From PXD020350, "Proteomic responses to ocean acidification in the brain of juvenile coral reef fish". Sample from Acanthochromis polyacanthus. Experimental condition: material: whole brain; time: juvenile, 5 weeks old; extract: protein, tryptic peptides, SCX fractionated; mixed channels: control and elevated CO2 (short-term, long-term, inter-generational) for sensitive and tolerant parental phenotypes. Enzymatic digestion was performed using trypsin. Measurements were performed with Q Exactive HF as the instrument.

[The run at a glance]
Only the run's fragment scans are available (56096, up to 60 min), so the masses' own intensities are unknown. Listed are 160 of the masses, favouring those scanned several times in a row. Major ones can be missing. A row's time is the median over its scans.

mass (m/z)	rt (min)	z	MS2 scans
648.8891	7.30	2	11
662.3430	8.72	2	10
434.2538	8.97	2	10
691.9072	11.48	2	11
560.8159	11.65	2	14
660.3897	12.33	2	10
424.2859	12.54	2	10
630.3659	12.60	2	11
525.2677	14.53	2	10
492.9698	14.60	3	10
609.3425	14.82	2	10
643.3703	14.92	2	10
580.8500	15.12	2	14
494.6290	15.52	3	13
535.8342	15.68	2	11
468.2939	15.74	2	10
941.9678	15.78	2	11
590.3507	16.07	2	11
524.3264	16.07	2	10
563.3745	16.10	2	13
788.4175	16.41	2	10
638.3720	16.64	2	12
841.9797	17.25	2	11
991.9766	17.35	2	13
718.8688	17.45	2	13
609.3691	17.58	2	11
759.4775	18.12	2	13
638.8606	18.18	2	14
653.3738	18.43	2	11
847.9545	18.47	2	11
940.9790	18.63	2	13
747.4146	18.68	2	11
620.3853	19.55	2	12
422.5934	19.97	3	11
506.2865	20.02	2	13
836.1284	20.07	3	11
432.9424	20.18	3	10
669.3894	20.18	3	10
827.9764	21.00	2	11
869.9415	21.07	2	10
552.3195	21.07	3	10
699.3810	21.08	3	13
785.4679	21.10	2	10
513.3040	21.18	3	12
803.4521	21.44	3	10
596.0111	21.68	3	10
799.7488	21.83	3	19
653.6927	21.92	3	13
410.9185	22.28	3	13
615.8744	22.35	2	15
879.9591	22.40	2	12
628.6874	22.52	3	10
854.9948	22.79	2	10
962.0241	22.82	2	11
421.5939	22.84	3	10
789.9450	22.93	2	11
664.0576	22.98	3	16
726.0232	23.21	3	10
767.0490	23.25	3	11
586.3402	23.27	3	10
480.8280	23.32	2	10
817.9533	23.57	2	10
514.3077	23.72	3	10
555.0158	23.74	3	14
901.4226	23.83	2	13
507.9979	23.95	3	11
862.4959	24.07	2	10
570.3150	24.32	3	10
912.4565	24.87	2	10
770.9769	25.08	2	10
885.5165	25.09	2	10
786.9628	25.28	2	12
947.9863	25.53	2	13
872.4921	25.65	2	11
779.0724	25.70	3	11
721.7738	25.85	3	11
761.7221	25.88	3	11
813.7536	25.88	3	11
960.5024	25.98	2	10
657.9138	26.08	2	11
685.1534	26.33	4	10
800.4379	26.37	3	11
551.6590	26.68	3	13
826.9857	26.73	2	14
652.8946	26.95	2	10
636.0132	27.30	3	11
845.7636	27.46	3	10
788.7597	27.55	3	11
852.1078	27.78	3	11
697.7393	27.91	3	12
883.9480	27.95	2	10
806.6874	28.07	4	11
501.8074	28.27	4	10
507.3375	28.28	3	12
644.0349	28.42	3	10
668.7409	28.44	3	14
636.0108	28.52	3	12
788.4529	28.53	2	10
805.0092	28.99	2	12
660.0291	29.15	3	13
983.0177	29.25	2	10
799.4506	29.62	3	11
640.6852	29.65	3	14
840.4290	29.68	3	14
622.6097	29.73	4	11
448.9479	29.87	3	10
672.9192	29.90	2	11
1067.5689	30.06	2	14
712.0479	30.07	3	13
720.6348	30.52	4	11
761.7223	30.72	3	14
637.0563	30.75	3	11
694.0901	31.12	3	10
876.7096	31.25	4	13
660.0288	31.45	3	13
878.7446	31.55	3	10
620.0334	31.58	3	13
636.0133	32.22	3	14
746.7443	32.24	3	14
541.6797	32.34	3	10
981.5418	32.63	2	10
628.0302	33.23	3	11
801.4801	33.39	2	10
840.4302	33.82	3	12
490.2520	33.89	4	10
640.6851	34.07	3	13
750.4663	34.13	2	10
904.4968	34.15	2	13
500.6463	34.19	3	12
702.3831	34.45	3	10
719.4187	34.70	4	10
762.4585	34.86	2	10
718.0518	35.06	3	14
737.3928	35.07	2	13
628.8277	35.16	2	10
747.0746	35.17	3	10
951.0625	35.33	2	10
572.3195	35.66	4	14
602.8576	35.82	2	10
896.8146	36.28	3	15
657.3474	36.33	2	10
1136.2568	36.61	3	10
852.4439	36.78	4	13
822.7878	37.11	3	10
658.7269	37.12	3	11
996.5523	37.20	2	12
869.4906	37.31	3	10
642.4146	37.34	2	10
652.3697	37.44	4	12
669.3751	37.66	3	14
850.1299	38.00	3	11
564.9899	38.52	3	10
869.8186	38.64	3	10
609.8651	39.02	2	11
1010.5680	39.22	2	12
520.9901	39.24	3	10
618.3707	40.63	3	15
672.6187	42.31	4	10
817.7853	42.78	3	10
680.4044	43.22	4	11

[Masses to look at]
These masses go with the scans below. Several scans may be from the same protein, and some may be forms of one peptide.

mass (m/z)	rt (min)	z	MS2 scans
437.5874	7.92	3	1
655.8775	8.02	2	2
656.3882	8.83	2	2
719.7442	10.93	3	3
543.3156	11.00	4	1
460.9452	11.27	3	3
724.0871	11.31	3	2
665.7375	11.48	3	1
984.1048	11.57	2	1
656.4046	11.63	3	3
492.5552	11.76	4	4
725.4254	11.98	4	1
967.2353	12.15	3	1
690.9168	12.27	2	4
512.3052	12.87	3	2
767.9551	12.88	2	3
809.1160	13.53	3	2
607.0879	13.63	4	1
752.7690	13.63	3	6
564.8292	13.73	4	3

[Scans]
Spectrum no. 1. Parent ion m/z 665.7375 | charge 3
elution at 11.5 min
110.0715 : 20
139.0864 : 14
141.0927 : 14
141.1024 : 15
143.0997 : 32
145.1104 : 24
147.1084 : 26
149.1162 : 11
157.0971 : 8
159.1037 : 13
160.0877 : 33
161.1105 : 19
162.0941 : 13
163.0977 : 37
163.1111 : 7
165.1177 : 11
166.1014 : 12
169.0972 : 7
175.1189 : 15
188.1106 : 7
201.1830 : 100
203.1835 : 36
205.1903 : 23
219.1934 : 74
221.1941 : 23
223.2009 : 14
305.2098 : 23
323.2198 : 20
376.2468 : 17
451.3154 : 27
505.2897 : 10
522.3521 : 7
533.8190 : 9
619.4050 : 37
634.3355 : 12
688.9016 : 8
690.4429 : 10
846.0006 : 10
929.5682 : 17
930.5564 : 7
Marked peaks: 619.4050 is y3; 451.3154 is y1; 305.2098 is cleaved tag; 376.2468 is b1; 929.5682 is y7; 634.3355 is b3; 690.4429 is y4; 505.2897 is b2; 533.8190 is b4++; 688.9016 is b8++; 522.3521 is y2
Suggested sequence: [+304.2054]-AEEK[+304.2054]PAAAPAK[+304.2054]
Posterior probability: 99%
Other contenders: n/a

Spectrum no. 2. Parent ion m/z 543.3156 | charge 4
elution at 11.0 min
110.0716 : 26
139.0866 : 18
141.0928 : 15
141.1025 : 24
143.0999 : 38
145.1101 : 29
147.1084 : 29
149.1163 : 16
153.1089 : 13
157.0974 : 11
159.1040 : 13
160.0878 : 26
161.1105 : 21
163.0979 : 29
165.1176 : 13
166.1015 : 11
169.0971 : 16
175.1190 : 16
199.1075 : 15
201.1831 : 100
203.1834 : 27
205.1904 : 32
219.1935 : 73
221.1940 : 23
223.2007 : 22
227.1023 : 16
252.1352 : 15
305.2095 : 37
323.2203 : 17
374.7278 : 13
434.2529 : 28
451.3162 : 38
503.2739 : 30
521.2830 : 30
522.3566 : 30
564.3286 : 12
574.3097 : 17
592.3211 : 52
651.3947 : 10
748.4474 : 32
Marked peaks: 592.3211 is b3; 451.3162 is y1; 305.2095 is cleaved tag; 748.4474 is y4; 522.3566 is y2; 503.2739 is b2-H2O; 521.2830 is b2; 434.2529 is b1; 574.3097 is b3-H2O; 374.7278 is y4++; 564.3286 is a3; 651.3947 is y3
Suggested sequence: [+304.2054]-ESAPATK[+304.2054]EPEAK[+304.2054]
Posterior probability: 99%
Other contenders: n/a

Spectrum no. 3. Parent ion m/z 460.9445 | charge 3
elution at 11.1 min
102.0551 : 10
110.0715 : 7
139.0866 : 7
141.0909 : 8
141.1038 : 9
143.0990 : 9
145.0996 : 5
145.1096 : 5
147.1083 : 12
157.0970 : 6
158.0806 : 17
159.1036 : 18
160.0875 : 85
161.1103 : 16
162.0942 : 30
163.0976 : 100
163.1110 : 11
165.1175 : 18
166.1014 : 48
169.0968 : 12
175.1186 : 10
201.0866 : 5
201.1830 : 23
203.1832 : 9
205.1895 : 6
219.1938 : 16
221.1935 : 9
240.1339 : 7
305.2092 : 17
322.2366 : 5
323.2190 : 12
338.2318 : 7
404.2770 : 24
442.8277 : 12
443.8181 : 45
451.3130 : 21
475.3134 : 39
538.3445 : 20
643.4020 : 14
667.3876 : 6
Marked peaks: 475.3134 is b2; 404.2770 is b1; 451.3130 is y1; 538.3445 is y2; 305.2092 is cleaved tag; 643.4020 is b4; 102.0551 is immonium E; 667.3876 is y3
Suggested sequence: [+304.2054]-VAPAAESK[+304.2054]
Posterior probability: 90%
Other contenders: n/a

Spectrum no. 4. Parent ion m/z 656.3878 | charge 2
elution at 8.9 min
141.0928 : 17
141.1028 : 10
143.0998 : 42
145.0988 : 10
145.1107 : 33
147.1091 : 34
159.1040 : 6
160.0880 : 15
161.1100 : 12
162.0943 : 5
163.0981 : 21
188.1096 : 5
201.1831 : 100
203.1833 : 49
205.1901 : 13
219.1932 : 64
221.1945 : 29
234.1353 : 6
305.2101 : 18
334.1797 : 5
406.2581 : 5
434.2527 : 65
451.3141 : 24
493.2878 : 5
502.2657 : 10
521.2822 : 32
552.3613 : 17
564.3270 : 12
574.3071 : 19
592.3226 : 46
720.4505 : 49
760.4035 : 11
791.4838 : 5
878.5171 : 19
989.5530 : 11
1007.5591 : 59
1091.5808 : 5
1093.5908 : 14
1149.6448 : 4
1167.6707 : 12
Against scan 2, the neutral mass is about 858.47 Da lighter. The peaks in common include scan 2's b1, b2, b3 and y1.
Marked peaks: 434.2527 is b1; 720.4505 is y4; 592.3226 is b3; 521.2822 is b2; 451.3141 is y1; 574.3071 is b3-H2O; 878.5171 is y6; 305.2101 is cleaved tag; 552.3613 is y2; 564.3270 is a3; 760.4035 is b5; 791.4838 is y5; 406.2581 is a1; 493.2878 is a2
Suggested sequence: [+304.2054]-ESAPATK[+304.2054]
Posterior probability: 99%
Other contenders: n/a

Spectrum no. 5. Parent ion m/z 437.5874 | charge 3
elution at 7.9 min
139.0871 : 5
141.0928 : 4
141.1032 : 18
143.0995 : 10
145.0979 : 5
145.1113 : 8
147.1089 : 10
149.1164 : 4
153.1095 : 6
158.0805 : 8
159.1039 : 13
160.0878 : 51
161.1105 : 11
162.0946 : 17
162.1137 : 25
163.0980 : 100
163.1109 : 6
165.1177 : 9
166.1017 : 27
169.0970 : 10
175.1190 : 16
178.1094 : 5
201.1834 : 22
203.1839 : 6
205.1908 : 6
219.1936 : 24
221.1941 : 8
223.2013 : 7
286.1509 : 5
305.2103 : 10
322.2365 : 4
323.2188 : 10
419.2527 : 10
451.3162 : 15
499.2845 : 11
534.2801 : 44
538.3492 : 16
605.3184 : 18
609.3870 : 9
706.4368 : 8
Marked peaks: 534.2801 is b2; 605.3184 is b3; 538.3492 is y2; 451.3162 is y1; 419.2527 is b1; 305.2103 is cleaved tag; 609.3870 is y3; 706.4368 is y4
Suggested sequence: [+304.2054]-NDAPASK[+304.2054]
Posterior probability: 99%
Other contenders: n/a

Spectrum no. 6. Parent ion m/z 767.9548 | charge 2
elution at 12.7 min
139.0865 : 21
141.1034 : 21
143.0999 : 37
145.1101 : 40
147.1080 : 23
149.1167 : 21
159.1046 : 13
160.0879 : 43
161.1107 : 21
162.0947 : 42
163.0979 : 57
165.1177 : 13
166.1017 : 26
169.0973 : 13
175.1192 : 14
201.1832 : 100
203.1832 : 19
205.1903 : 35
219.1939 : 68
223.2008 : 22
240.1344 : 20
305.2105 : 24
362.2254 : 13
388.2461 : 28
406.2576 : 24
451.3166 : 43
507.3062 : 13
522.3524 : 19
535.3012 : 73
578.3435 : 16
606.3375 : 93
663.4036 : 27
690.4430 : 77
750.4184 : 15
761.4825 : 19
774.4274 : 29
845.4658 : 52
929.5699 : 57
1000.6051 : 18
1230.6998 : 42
Marked peaks: 606.3375 is b3; 690.4430 is y4; 535.3012 is b2; 929.5699 is y7; 845.4658 is b6; 451.3166 is y1; 774.4274 is b5; 406.2576 is b1; 305.2105 is cleaved tag; 240.1344 is APA internal; 761.4825 is y5; 522.3524 is y2; 1000.6051 is y8; 578.3435 is a3; 507.3062 is a2
Suggested sequence: [+304.2054]-TEAPAAPAAK[+304.2054]
Posterior probability: 99%
Other contenders: n/a

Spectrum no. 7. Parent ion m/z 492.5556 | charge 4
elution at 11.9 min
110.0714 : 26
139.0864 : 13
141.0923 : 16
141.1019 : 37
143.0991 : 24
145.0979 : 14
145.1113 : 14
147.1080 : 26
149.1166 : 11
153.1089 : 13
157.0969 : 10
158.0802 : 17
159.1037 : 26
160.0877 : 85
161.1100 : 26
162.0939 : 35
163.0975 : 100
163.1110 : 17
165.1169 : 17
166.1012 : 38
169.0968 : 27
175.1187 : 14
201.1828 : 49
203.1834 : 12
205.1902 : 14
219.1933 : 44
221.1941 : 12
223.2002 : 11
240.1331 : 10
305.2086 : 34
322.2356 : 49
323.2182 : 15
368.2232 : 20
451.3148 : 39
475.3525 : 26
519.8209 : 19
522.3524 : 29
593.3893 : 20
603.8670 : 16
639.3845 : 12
Marked peaks: 451.3148 is y1; 305.2086 is cleaved tag; 522.3524 is y2; 593.3893 is y3; 519.8209 is b4++; 603.8670 is b6++; 639.3845 is b7++
Suggested sequence: [+304.2054]-K[+304.2054]TEAPAAPAAK[+304.2054]
Posterior probability: 90%
Other contenders: n/a

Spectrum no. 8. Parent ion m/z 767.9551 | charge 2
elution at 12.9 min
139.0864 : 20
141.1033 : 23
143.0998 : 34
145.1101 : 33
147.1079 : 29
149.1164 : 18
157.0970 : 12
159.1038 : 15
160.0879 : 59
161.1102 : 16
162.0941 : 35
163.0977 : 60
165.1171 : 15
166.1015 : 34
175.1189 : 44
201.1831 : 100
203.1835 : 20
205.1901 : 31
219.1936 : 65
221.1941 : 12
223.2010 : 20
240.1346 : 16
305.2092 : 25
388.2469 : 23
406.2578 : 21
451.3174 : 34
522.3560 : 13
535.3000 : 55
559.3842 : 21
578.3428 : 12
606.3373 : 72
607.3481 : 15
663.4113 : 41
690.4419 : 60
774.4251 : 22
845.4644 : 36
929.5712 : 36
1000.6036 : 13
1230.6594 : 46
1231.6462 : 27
The same precursor as scan 6 and at about the same time. Recurring here: scan 6's b3, b5, b6, y1, y2, y4, y7 and y8.
Marked peaks: 606.3373 is b3; 690.4419 is y4; 535.3000 is b2; 929.5712 is y7; 845.4644 is b6; 451.3174 is y1; 305.2092 is cleaved tag; 774.4251 is b5; 406.2578 is b1; 240.1346 is APA internal; 522.3560 is y2; 1000.6036 is y8; 578.3428 is a3
Suggested sequence: [+304.2054]-TEAPAAPAAK[+304.2054]
Posterior probability: 99%
Other contenders: n/a

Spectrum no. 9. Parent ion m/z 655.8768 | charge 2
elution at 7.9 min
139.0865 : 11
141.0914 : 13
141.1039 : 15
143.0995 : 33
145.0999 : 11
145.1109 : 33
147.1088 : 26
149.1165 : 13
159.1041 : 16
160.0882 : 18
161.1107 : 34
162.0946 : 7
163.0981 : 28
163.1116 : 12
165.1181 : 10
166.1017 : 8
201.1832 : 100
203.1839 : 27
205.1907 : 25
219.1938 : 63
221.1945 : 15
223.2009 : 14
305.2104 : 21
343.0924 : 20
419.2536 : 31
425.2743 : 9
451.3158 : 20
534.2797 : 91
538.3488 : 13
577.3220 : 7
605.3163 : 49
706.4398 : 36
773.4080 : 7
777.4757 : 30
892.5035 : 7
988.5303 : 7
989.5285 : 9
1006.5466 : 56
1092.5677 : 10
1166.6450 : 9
Same neutral mass as scan 5, at another charge and at about the same time. Recurring here: that scan's b1, b2, b3, y1, y2 and y4.
Marked peaks: 534.2797 is b2; 605.3163 is b3; 706.4398 is y4; 419.2536 is b1; 777.4757 is y5; 305.2104 is cleaved tag; 451.3158 is y1; 538.3488 is y2; 892.5035 is y6; 577.3220 is a3; 773.4080 is b5
Suggested sequence: [+304.2054]-NDAPASK[+304.2054]
Posterior probability: 99%
Other contenders: n/a

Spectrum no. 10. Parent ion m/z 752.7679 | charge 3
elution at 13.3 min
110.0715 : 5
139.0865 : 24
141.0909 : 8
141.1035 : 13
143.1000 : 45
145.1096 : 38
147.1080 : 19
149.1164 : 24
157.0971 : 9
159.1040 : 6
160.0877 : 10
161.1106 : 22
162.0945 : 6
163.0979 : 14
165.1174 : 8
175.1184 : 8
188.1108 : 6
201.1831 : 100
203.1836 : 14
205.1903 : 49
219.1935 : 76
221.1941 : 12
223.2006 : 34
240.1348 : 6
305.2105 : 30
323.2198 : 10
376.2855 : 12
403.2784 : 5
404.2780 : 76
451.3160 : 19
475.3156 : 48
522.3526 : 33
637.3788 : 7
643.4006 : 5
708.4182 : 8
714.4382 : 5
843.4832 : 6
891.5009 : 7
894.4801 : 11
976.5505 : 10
Compared with scan 3, the neutral mass is about 875.47 Da heavier. The peaks in common include scan 3's b1, b2, b4 and y1.
Marked peaks: 404.2780 is b1; 475.3156 is b2; 522.3526 is y2; 305.2105 is cleaved tag; 451.3160 is y1; 376.2855 is a1; 894.4801 is y6; 708.4182 is y4; 637.3788 is y3; 891.5009 is y12++; 240.1348 is APA internal; 843.4832 is b6; 714.4382 is b5; 643.4006 is b4
Suggested sequence: [+304.2054]-VAPAAESK[+304.2054]GEADAK[+304.2054]
Posterior probability: 99%
Other contenders: n/a

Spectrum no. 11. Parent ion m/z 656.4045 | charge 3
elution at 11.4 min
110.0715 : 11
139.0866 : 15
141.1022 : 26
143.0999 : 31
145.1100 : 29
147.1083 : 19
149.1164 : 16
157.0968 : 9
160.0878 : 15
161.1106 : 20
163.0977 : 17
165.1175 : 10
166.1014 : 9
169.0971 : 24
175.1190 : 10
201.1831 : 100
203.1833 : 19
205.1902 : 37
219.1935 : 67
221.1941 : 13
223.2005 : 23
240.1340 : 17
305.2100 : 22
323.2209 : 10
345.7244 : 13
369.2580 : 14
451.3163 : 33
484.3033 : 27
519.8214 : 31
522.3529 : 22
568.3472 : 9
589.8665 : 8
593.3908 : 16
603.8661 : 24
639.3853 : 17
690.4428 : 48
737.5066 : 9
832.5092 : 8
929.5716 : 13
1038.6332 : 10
Same neutral mass as scan 7, in a different charge state and at about the same time. Shared peaks include scan 7's b4++, b6++, b7++, y1, y2 and y3.
Marked peaks: 690.4428 is y4; 451.3163 is y1; 519.8214 is b4++; 484.3033 is b3++; 603.8661 is b6++; 305.2100 is cleaved tag; 522.3529 is y2; 240.1340 is APA internal; 639.3853 is b7++; 593.3908 is y3; 369.2580 is b1++; 345.7244 is y4++; 929.5716 is y7; 1038.6332 is b4; 737.5066 is b1; 568.3472 is b5++; 832.5092 is y6
Suggested sequence: [+304.2054]-K[+304.2054]TEAPAAPAAK[+304.2054]
Posterior probability: 99%
Other contenders: n/a

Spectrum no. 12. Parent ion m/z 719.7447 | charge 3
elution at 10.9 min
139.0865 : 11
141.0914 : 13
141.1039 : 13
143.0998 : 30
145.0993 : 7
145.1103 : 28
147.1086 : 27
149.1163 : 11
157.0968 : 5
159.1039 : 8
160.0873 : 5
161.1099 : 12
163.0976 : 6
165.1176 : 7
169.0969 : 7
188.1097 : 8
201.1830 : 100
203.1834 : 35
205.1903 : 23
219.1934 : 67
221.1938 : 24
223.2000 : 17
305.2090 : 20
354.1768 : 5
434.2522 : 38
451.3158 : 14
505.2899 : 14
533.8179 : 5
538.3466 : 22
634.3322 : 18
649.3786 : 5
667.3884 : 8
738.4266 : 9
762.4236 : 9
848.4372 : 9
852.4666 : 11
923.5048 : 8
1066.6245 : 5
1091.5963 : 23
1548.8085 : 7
Marked peaks: 434.2522 is b1; 1091.5963 is y8; 538.3466 is y2; 305.2090 is cleaved tag; 634.3322 is b3; 505.2899 is b2; 451.3158 is y1; 852.4666 is y5; 738.4266 is y4; 667.3884 is y3; 923.5048 is y6; 649.3786 is y3-H2O; 533.8179 is b4++; 1066.6245 is b4; 354.1768 is PAAN internal
Suggested sequence: [+304.2054]-EAEK[+304.2054]PAANAESK[+304.2054]
Posterior probability: 99%
Other contenders: n/a

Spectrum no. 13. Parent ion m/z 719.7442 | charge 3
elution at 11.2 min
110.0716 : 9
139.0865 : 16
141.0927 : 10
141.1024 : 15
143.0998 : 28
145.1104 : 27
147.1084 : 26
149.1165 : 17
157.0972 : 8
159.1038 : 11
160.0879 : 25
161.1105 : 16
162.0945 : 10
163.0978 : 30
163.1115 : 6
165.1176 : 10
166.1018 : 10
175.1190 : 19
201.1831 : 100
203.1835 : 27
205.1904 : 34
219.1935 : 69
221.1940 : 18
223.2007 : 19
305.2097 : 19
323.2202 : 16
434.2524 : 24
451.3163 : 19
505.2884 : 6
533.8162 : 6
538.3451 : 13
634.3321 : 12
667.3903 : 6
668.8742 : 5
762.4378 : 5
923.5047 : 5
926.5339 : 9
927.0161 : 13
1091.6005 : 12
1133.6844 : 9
The same precursor as scan 12 and at about the same time. The peaks in common include that scan's b2, b3, b4++, y1, y2, y3, y6 and y8.
Marked peaks: 434.2524 is b1; 305.2097 is cleaved tag; 451.3163 is y1; 538.3451 is y2; 1091.6005 is y8; 634.3321 is b3; 533.8162 is b4++; 505.2884 is b2; 667.3903 is y3; 923.5047 is y6
Suggested sequence: [+304.2054]-EAEK[+304.2054]PAANAESK[+304.2054]
Posterior probability: 90%
Other contenders: n/a

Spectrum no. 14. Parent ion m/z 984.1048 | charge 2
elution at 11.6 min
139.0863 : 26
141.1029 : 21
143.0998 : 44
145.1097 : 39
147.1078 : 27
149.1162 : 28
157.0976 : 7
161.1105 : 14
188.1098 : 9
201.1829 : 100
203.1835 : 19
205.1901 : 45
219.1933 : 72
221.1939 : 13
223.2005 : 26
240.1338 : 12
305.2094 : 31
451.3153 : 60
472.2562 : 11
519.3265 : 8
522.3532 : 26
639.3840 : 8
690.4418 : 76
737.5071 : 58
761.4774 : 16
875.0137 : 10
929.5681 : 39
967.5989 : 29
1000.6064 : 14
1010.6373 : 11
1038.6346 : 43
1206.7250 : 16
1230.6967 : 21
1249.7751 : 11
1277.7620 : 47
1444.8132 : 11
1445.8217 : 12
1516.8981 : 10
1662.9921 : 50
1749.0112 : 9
The same neutral mass as scan 7, at another charge and at about the same time. Recurring here: scan 7's b7++, y1 and y2.
Marked peaks: 690.4418 is y4; 451.3153 is y1; 737.5071 is b1; 1277.7620 is b7; 1038.6346 is b4; 929.5681 is y7; 305.2094 is cleaved tag; 967.5989 is b3; 522.3532 is y2; 1230.6967 is y10; 1206.7250 is b6; 761.4774 is y5; 1000.6064 is y8; 240.1338 is APA internal; 1249.7751 is a7; 1010.6373 is a4; 1516.8981 is b10; 639.3840 is b7++
Suggested sequence: [+304.2054]-K[+304.2054]TEAPAAPAAK[+304.2054]
Posterior probability: 99%
Other contenders: n/a

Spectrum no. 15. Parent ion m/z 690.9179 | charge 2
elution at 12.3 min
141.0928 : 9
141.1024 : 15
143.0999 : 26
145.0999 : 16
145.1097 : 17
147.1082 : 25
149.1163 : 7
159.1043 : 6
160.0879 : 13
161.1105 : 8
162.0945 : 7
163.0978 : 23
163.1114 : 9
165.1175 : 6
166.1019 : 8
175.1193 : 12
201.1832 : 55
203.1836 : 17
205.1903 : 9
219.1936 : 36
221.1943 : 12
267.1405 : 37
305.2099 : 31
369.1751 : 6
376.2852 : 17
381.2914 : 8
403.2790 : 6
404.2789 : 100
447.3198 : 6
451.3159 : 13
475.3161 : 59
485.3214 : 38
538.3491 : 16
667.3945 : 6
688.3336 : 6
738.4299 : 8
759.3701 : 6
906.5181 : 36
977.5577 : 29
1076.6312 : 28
Same neutral mass as scan 3, at another charge. The peaks in common include that scan's b1, b2, y1, y2 and y3.
Marked peaks: 404.2789 is b1; 475.3161 is b2; 906.5181 is y6; 305.2099 is cleaved tag; 977.5577 is y7; 376.2852 is a1; 538.3491 is y2; 451.3159 is y1; 738.4299 is y4; 447.3198 is a2; 369.1751 is PAAE internal; 667.3945 is y3
Suggested sequence: [+304.2054]-VAPAAESK[+304.2054]
Posterior probability: 99%
Other contenders: n/a

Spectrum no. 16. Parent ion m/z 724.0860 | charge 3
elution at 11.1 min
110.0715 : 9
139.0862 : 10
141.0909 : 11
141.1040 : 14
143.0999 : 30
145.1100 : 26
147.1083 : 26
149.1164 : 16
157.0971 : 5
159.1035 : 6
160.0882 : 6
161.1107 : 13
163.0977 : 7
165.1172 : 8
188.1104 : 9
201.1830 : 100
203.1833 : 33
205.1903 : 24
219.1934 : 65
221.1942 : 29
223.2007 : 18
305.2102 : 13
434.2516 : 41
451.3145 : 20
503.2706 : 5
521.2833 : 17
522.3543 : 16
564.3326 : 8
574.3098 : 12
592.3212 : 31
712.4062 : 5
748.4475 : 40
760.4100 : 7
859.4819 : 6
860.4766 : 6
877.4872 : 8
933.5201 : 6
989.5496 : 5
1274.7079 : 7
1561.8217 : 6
The same neutral mass as scan 2, at another charge and at about the same time. Shared peaks include scan 2's b1, b2, b3, y1, y2 and y4.
Marked peaks: 434.2516 is b1; 748.4475 is y4; 592.3212 is b3; 451.3145 is y1; 521.2833 is b2; 522.3543 is y2; 305.2102 is cleaved tag; 574.3098 is b3-H2O; 877.4872 is y5; 564.3326 is a3; 760.4100 is b5; 860.4766 is b11++; 859.4819 is y5-H2O; 503.2706 is b2-H2O
Suggested sequence: [+304.2054]-ESAPATK[+304.2054]EPEAK[+304.2054]
Posterior probability: 99%
Other contenders: n/a

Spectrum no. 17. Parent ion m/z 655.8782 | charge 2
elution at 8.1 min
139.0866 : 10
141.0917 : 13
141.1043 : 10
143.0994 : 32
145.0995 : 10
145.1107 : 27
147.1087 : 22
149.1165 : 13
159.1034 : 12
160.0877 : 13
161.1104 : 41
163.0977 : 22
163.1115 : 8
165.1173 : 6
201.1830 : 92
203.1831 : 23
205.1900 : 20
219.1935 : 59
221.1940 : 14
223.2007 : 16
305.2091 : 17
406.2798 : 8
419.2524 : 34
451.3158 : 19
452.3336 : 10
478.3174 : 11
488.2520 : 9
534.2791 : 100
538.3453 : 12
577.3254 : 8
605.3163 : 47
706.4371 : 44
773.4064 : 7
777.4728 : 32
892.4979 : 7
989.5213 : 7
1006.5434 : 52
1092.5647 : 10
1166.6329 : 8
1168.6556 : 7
The same neutral mass as scan 5, at another charge and at about the same time. Recurring here: scan 5's b1, b2, b3, y1, y2 and y4.
Marked peaks: 534.2791 is b2; 605.3163 is b3; 706.4371 is y4; 419.2524 is b1; 777.4728 is y5; 451.3158 is y1; 305.2091 is cleaved tag; 538.3453 is y2; 577.3254 is a3; 773.4064 is b5; 892.4979 is y6
Suggested sequence: [+304.2054]-NDAPASK[+304.2054]
Posterior probability: 99%
Other contenders: n/a

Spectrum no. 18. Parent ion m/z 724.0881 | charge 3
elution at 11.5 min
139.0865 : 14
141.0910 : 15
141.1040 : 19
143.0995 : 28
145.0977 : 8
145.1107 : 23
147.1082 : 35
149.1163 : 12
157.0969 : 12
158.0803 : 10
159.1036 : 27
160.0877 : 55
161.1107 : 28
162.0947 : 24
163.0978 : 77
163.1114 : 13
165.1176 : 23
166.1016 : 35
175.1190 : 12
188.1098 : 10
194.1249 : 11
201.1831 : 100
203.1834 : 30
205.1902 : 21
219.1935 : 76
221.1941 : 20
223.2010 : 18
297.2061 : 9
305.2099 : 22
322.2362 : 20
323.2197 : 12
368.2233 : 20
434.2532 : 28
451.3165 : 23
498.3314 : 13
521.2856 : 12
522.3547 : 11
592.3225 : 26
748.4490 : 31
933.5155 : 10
Same precursor as scan 16 and at about the same time. Shared peaks include that scan's b1, b2, b3, y1, y2 and y4.
Marked peaks: 748.4490 is y4; 434.2532 is b1; 592.3225 is b3; 451.3165 is y1; 305.2099 is cleaved tag; 521.2856 is b2; 522.3547 is y2
Suggested sequence: [+304.2054]-ESAPATK[+304.2054]EPEAK[+304.2054]
Posterior probability: 90%
Other contenders: n/a

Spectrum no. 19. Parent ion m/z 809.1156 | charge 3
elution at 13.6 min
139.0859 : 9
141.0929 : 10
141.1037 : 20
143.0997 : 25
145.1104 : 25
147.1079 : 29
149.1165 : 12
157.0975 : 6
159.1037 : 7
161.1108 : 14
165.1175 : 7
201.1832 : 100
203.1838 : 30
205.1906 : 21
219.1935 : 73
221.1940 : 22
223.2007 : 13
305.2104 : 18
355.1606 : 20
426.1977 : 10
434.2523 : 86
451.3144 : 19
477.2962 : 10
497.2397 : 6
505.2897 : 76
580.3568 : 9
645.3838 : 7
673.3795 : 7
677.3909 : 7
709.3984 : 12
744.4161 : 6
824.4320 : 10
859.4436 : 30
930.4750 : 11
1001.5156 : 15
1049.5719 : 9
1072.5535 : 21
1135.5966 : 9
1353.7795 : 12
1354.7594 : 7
Marked peaks: 434.2523 is b1; 505.2897 is b2; 859.4436 is b6; 1072.5535 is b9; 355.1606 is PAAD internal; 451.3144 is y1; 305.2104 is cleaved tag; 1001.5156 is b8; 1353.7795 is y6; 709.3984 is y3; 930.4750 is b7; 477.2962 is a2; 426.1977 is PAADA internal; 824.4320 is y4; 580.3568 is y2; 673.3795 is b4; 645.3838 is a4; 677.3909 is y6++; 744.4161 is b5
Suggested sequence: [+304.2054]-EAPAADAAAPK[+304.2054]DEEK[+304.2054]
Posterior probability: 99%
Other contenders: n/a

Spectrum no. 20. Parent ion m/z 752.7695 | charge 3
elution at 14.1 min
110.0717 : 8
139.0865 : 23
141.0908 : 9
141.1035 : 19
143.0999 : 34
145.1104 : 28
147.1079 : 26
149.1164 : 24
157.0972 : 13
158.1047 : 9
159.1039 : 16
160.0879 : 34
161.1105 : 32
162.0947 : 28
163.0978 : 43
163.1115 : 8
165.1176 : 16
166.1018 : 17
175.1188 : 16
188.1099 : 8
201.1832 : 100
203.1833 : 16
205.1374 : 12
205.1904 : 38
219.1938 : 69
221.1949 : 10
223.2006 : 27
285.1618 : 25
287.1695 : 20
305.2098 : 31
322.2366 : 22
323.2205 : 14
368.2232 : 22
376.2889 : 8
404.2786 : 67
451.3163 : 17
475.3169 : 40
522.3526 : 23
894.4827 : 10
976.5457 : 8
Same precursor as scan 10. The peaks in common include scan 10's b1, b2, y1, y2 and y6.
Marked peaks: 404.2786 is b1; 475.3169 is b2; 305.2098 is cleaved tag; 522.3526 is y2; 451.3163 is y1; 894.4827 is y6; 376.2889 is a1
Suggested sequence: [+304.2054]-VAPAAESK[+304.2054]GEADAK[+304.2054]
Posterior probability: 90%
Other contenders: n/a

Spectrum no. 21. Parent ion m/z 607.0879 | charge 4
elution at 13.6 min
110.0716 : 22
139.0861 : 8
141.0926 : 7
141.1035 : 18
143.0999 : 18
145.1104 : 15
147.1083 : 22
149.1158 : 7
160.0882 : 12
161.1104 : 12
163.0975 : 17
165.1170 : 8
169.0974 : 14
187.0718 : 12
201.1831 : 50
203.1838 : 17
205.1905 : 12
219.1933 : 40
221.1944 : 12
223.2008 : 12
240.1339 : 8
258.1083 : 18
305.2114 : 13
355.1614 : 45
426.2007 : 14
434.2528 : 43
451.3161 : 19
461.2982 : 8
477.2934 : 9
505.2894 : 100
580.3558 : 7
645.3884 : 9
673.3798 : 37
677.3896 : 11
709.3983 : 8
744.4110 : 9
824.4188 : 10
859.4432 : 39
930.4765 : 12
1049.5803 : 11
Same neutral mass as scan 19, at another charge and at about the same time. The peaks in common include scan 19's b5, b6, b7, y1, y2, y3, y4 and y6++.
Marked peaks: 505.2894 is b2; 355.1614 is PAAD internal; 434.2528 is b1; 859.4432 is b6; 673.3798 is b4; 451.3161 is y1; 258.1083 is AAD internal; 305.2114 is cleaved tag; 930.4765 is b7; 677.3896 is y6++; 824.4188 is y4; 744.4110 is b5; 477.2934 is a2; 709.3983 is y3; 240.1339 is APA internal; 580.3558 is y2
Suggested sequence: [+304.2054]-EAPAADAAAPK[+304.2054]DEEK[+304.2054]
Posterior probability: 99%
Other contenders: n/a

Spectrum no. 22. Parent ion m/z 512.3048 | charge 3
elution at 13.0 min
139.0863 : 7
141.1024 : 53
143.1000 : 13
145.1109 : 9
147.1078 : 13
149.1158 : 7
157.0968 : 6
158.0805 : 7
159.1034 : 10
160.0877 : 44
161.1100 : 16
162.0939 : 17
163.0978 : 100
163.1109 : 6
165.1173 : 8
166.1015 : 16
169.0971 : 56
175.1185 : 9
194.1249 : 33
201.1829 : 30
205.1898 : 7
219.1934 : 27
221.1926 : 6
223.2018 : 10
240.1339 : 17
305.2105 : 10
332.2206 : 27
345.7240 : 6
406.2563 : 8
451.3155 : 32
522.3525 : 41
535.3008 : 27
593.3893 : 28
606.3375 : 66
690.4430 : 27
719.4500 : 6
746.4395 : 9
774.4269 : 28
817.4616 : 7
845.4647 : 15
The same neutral mass as scan 6, at another charge and at about the same time. Shared peaks include that scan's b1, b2, b3, b5, b6, y1, y2 and y4.
Marked peaks: 606.3375 is b3; 522.3525 is y2; 451.3155 is y1; 774.4269 is b5; 593.3893 is y3; 690.4430 is y4; 535.3008 is b2; 240.1339 is APA internal; 845.4647 is b6; 305.2105 is cleaved tag; 406.2563 is b1; 345.7240 is y4++
Suggested sequence: [+304.2054]-TEAPAAPAAK[+304.2054]
Posterior probability: 99%
Other contenders: n/a

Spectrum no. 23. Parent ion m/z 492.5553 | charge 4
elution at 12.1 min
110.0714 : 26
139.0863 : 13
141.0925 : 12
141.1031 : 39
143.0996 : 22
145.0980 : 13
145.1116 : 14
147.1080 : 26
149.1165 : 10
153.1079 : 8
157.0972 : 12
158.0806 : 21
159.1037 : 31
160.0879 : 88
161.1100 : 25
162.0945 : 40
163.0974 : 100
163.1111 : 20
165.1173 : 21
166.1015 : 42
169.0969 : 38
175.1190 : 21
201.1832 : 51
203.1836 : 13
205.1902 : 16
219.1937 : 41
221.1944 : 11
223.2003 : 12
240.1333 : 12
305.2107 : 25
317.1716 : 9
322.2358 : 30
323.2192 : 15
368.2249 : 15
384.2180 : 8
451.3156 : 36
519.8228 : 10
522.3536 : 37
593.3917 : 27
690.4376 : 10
The same neutral mass as scan 11, at another charge. Recurring here: scan 11's b4++, y1, y2, y3 and y4.
Marked peaks: 522.3536 is y2; 451.3156 is y1; 593.3917 is y3; 305.2107 is cleaved tag; 519.8228 is b4++; 690.4376 is y4
Suggested sequence: [+304.2054]-K[+304.2054]TEAPAAPAAK[+304.2054]
Posterior probability: 90%
Other contenders: n/a

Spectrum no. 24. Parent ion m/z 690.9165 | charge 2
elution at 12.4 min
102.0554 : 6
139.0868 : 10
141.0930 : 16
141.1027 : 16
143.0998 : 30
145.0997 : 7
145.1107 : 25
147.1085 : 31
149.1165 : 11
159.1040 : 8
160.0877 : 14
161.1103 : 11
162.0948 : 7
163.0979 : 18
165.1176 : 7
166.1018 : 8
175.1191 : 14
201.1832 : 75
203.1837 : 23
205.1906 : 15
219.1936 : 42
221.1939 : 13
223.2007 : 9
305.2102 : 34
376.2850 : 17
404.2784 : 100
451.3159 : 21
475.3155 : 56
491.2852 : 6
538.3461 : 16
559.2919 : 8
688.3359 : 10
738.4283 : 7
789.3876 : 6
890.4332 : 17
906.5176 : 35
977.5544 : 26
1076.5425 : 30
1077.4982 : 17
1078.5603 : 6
Same precursor as scan 15 and at about the same time. The peaks in common include scan 15's b1, b2, y1, y2, y4, y6 and y7.
Marked peaks: 404.2784 is b1; 475.3155 is b2; 906.5176 is y6; 305.2102 is cleaved tag; 977.5544 is y7; 451.3159 is y1; 376.2850 is a1; 538.3461 is y2; 738.4283 is y4; 102.0554 is immonium E
Suggested sequence: [+304.2054]-VAPAAESK[+304.2054]
Posterior probability: 99%
Other contenders: n/a

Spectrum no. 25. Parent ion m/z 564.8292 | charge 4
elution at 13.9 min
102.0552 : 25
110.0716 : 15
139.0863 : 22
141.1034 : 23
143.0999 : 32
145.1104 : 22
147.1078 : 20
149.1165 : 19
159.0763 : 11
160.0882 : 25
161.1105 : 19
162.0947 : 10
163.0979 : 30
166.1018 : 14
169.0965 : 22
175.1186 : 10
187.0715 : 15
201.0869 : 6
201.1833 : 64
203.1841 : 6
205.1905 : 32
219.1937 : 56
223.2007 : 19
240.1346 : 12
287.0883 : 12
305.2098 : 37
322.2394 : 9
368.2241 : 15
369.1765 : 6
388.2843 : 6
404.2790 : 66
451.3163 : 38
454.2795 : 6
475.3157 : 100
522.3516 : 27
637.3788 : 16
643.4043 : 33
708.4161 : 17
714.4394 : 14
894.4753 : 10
Same neutral mass as scan 20, at another charge and at about the same time. Recurring here: that scan's b1, b2, y1, y2 and y6.
Marked peaks: 475.3157 is b2; 404.2790 is b1; 451.3163 is y1; 305.2098 is cleaved tag; 643.4043 is b4; 522.3516 is y2; 102.0552 is immonium E; 708.4161 is y4; 637.3788 is y3; 714.4394 is b5; 240.1346 is APA internal; 894.4753 is y6; 369.1765 is PAAE internal
Suggested sequence: [+304.2054]-VAPAAESK[+304.2054]GEADAK[+304.2054]
Posterior probability: 99%
Other contenders: n/a

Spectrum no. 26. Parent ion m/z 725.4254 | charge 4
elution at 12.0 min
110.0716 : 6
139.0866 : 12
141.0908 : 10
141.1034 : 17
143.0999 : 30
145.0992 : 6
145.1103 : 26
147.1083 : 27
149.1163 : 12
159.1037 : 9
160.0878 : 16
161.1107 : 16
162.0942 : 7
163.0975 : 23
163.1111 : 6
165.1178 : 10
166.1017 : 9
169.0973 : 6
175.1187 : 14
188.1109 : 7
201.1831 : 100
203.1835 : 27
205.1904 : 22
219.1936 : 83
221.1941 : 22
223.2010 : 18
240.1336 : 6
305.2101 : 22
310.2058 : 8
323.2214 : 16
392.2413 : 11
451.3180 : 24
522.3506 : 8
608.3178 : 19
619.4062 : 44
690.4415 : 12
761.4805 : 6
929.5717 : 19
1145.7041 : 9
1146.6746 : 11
Relative to scan 1, the neutral mass is about 903.48 Da heavier. Recurring here: scan 1's y1, y2, y3, y4 and y7.
Marked peaks: 619.4062 is y3; 451.3180 is y1; 305.2101 is cleaved tag; 608.3178 is b3; 929.5717 is y7; 690.4415 is y4; 392.2413 is b1; 522.3506 is y2; 310.2058 is y3++; 761.4805 is y5
Suggested sequence: [+304.2054]-SSEPAK[+304.2054]AEEK[+304.2054]PAAAPAK[+304.2054]
Posterior probability: 99%
Other contenders: n/a

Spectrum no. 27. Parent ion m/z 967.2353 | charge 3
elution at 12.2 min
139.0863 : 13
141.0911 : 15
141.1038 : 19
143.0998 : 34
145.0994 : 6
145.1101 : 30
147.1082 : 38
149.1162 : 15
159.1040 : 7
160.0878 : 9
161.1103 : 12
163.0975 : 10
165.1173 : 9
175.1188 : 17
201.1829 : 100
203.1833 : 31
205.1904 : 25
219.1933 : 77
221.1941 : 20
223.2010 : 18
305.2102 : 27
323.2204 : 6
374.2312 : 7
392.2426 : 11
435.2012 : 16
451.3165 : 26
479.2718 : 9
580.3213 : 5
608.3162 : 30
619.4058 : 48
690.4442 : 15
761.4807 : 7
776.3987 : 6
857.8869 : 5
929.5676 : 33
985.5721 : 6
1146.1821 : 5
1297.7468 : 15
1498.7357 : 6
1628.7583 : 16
Marked peaks: 619.4058 is y3; 929.5676 is y7; 608.3162 is b3; 305.2102 is cleaved tag; 451.3165 is y1; 690.4442 is y4; 392.2426 is b1; 479.2718 is b2; 761.4807 is y5; 985.5721 is b10++; 776.3987 is b5; 1146.1821 is y14++; 580.3213 is a3
Suggested sequence: [+304.2054]-SSEPAK[+304.2054]AEEK[+304.2054]PAAAPAK[+304.2054] via the M+1 peak
Posterior probability: 99%
Other contenders: n/a

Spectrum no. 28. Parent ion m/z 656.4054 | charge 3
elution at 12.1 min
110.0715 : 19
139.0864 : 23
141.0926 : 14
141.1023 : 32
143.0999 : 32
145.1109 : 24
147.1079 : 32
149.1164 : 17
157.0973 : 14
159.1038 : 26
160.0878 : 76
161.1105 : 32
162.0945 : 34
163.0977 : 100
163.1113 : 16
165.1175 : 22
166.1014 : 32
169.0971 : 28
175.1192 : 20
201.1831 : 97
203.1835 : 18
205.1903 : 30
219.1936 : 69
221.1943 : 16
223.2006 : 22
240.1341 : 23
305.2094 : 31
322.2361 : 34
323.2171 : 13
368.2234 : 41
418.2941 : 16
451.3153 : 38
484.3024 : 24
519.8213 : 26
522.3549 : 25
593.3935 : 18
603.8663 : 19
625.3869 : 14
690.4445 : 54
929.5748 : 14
Same neutral mass as scan 14, in a different charge state. The peaks in common include scan 14's y1, y2, y4 and y7.
Marked peaks: 690.4445 is y4; 451.3153 is y1; 305.2094 is cleaved tag; 519.8213 is b4++; 522.3549 is y2; 484.3024 is b3++; 603.8663 is b6++; 593.3935 is y3; 929.5748 is y7
Suggested sequence: [+304.2054]-K[+304.2054]TEAPAAPAAK[+304.2054]
Posterior probability: 99%
Other contenders: n/a

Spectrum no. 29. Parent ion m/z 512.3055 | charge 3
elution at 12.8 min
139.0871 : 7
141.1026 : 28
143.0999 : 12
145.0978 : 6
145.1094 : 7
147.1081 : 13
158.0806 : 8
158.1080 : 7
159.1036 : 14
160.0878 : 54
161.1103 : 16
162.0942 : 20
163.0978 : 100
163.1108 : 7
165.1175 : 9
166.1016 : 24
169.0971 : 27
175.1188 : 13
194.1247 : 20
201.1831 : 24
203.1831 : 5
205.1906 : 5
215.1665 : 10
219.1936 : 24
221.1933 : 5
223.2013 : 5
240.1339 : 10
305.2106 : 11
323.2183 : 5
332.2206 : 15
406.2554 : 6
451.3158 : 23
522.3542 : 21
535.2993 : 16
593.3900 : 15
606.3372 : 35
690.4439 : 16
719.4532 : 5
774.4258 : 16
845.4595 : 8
Same neutral mass as scan 6, at another charge and at about the same time. Recurring here: scan 6's b1, b2, b3, b5, b6, y1, y2 and y4.
Marked peaks: 606.3372 is b3; 451.3158 is y1; 522.3542 is y2; 774.4258 is b5; 690.4439 is y4; 535.2993 is b2; 593.3900 is y3; 305.2106 is cleaved tag; 240.1339 is APA internal; 845.4595 is b6; 406.2554 is b1
Suggested sequence: [+304.2054]-TEAPAAPAAK[+304.2054]
Posterior probability: 99%
Other contenders: n/a

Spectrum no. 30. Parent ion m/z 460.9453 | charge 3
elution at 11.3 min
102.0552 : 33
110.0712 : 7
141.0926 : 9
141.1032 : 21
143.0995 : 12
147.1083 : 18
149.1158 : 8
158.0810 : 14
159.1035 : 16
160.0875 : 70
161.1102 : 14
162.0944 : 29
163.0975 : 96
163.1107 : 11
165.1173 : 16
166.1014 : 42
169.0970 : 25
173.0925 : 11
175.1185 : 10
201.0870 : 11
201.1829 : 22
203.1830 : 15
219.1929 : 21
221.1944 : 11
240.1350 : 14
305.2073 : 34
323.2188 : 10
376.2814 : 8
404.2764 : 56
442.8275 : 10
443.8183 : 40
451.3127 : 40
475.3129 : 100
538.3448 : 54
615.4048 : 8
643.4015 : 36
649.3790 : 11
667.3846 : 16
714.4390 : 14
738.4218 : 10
The same precursor as scan 3 and at about the same time. Shared peaks include scan 3's b1, b2, b4, y1, y2 and y3.
Marked peaks: 475.3129 is b2; 404.2764 is b1; 538.3448 is y2; 451.3127 is y1; 643.4015 is b4; 305.2073 is cleaved tag; 102.0552 is immonium E; 667.3846 is y3; 714.4390 is b5; 649.3790 is y3-H2O; 738.4218 is y4; 615.4048 is a4; 376.2814 is a1
Suggested sequence: [+304.2054]-VAPAAESK[+304.2054]
Posterior probability: 90%
Other contenders: n/a

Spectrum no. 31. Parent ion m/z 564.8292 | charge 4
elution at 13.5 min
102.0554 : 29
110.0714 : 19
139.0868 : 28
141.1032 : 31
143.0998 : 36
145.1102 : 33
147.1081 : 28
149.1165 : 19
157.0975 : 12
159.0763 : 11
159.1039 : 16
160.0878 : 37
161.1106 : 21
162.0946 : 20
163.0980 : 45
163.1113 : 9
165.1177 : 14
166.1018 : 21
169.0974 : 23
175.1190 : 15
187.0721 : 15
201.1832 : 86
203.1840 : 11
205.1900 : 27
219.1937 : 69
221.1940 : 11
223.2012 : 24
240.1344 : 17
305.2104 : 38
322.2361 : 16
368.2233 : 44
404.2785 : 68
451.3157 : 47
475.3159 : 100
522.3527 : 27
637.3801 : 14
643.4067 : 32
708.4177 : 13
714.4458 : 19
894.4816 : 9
Same precursor as scan 25 and at about the same time. Shared peaks include scan 25's b2, b4, b5, y1, y2, y3, y4 and y6.
Marked peaks: 475.3159 is b2; 404.2785 is b1; 451.3157 is y1; 305.2104 is cleaved tag; 643.4067 is b4; 102.0554 is immonium E; 522.3527 is y2; 714.4458 is b5; 240.1344 is APA internal; 637.3801 is y3; 708.4177 is y4; 894.4816 is y6
Suggested sequence: [+304.2054]-VAPAAESK[+304.2054]GEADAK[+304.2054]
Posterior probability: 99%
Other contenders: n/a

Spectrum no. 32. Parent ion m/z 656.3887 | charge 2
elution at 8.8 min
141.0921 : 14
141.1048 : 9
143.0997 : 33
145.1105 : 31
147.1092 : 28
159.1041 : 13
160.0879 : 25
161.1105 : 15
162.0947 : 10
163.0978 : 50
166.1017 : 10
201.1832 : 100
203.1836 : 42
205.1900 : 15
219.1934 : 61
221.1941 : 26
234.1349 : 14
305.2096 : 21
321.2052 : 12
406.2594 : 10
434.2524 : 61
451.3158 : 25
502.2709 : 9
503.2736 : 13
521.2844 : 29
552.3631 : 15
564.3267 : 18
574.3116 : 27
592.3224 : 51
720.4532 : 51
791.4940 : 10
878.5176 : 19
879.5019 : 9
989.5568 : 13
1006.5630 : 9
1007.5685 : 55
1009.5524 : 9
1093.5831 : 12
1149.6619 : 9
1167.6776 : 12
Same precursor as scan 4 and at about the same time. The peaks in common include that scan's b1, b2, b3, y1, y2, y4, y5 and y6.
Marked peaks: 434.2524 is b1; 720.4532 is y4; 592.3224 is b3; 521.2844 is b2; 574.3116 is b3-H2O; 451.3158 is y1; 305.2096 is cleaved tag; 878.5176 is y6; 564.3267 is a3; 552.3631 is y2; 503.2736 is b2-H2O; 791.4940 is y5; 406.2594 is a1
Suggested sequence: [+304.2054]-ESAPATK[+304.2054]
Posterior probability: 99%
Other contenders: n/a

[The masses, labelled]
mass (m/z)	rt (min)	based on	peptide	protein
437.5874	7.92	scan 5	[+304.2054]-NDAPASK[+304.2054]	Brain abundant membrane attached signal protein 1 (A0A3Q1H150)
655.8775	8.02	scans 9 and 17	[+304.2054]-NDAPASK[+304.2054]	Brain abundant membrane attached signal protein 1 (A0A3Q1H150)
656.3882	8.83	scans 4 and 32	[+304.2054]-ESAPATK[+304.2054]	Brain abundant membrane attached signal protein 1 (A0A3Q1H150)
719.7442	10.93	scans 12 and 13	[+304.2054]-EAEK[+304.2054]PAANAESK[+304.2054]	Brain abundant membrane attached signal protein 1 (A0A3Q1H150)
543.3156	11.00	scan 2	[+304.2054]-ESAPATK[+304.2054]EPEAK[+304.2054]	Brain abundant membrane attached signal protein 1 (A0A3Q1H150)
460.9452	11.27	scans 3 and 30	[+304.2054]-VAPAAESK[+304.2054]	Brain abundant membrane attached signal protein 1 (A0A3Q1H150)
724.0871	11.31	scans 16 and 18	[+304.2054]-ESAPATK[+304.2054]EPEAK[+304.2054]	Brain abundant membrane attached signal protein 1 (A0A3Q1H150)
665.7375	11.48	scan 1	[+304.2054]-AEEK[+304.2054]PAAAPAK[+304.2054]	Brain abundant membrane attached signal protein 1 (A0A3Q1H150)
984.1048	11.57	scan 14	[+304.2054]-K[+304.2054]TEAPAAPAAK[+304.2054]	Brain abundant membrane attached signal protein 1 (A0A3Q1H150)
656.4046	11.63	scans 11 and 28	[+304.2054]-K[+304.2054]TEAPAAPAAK[+304.2054]	Brain abundant membrane attached signal protein 1 (A0A3Q1H150)
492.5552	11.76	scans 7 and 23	[+304.2054]-K[+304.2054]TEAPAAPAAK[+304.2054]	Brain abundant membrane attached signal protein 1 (A0A3Q1H150)
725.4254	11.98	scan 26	[+304.2054]-SSEPAK[+304.2054]AEEK[+304.2054]PAAAPAK[+304.2054]	Brain abundant membrane attached signal protein 1 (A0A3Q1H150)
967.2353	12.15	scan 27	[+304.2054]-SSEPAK[+304.2054]AEEK[+304.2054]PAAAPAK[+304.2054] via the M+1 peak	Brain abundant membrane attached signal protein 1 (A0A3Q1H150)
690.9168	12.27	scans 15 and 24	[+304.2054]-VAPAAESK[+304.2054]	Brain abundant membrane attached signal protein 1 (A0A3Q1H150)
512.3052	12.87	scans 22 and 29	[+304.2054]-TEAPAAPAAK[+304.2054]	Brain abundant membrane attached signal protein 1 (A0A3Q1H150)
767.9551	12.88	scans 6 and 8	[+304.2054]-TEAPAAPAAK[+304.2054]	Brain abundant membrane attached signal protein 1 (A0A3Q1H150)
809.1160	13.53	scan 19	[+304.2054]-EAPAADAAAPK[+304.2054]DEEK[+304.2054]	Brain abundant membrane attached signal protein 1 (A0A3Q1H150)
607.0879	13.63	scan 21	[+304.2054]-EAPAADAAAPK[+304.2054]DEEK[+304.2054]	Brain abundant membrane attached signal protein 1 (A0A3Q1H150)
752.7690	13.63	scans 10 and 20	[+304.2054]-VAPAAESK[+304.2054]GEADAK[+304.2054]	Brain abundant membrane attached signal protein 1 (A0A3Q1H150)
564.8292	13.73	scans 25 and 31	[+304.2054]-VAPAAESK[+304.2054]GEADAK[+304.2054]	Brain abundant membrane attached signal protein 1 (A0A3Q1H150)

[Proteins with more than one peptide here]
- Scans 1, 2, 3, 4, 5, 6, 7, 8, 9, 10, 11, 12, 13, 14, 15, 16, 17, 18, 19, 20, 21, 22, 23, 24, 25, 26, 27, 28, 29, 30, 31 and 32: 11 peptides of Brain abundant membrane attached signal protein 1 (A0A3Q1H150). These scans cover residues 61-94 and 100-153 of its 209 residues.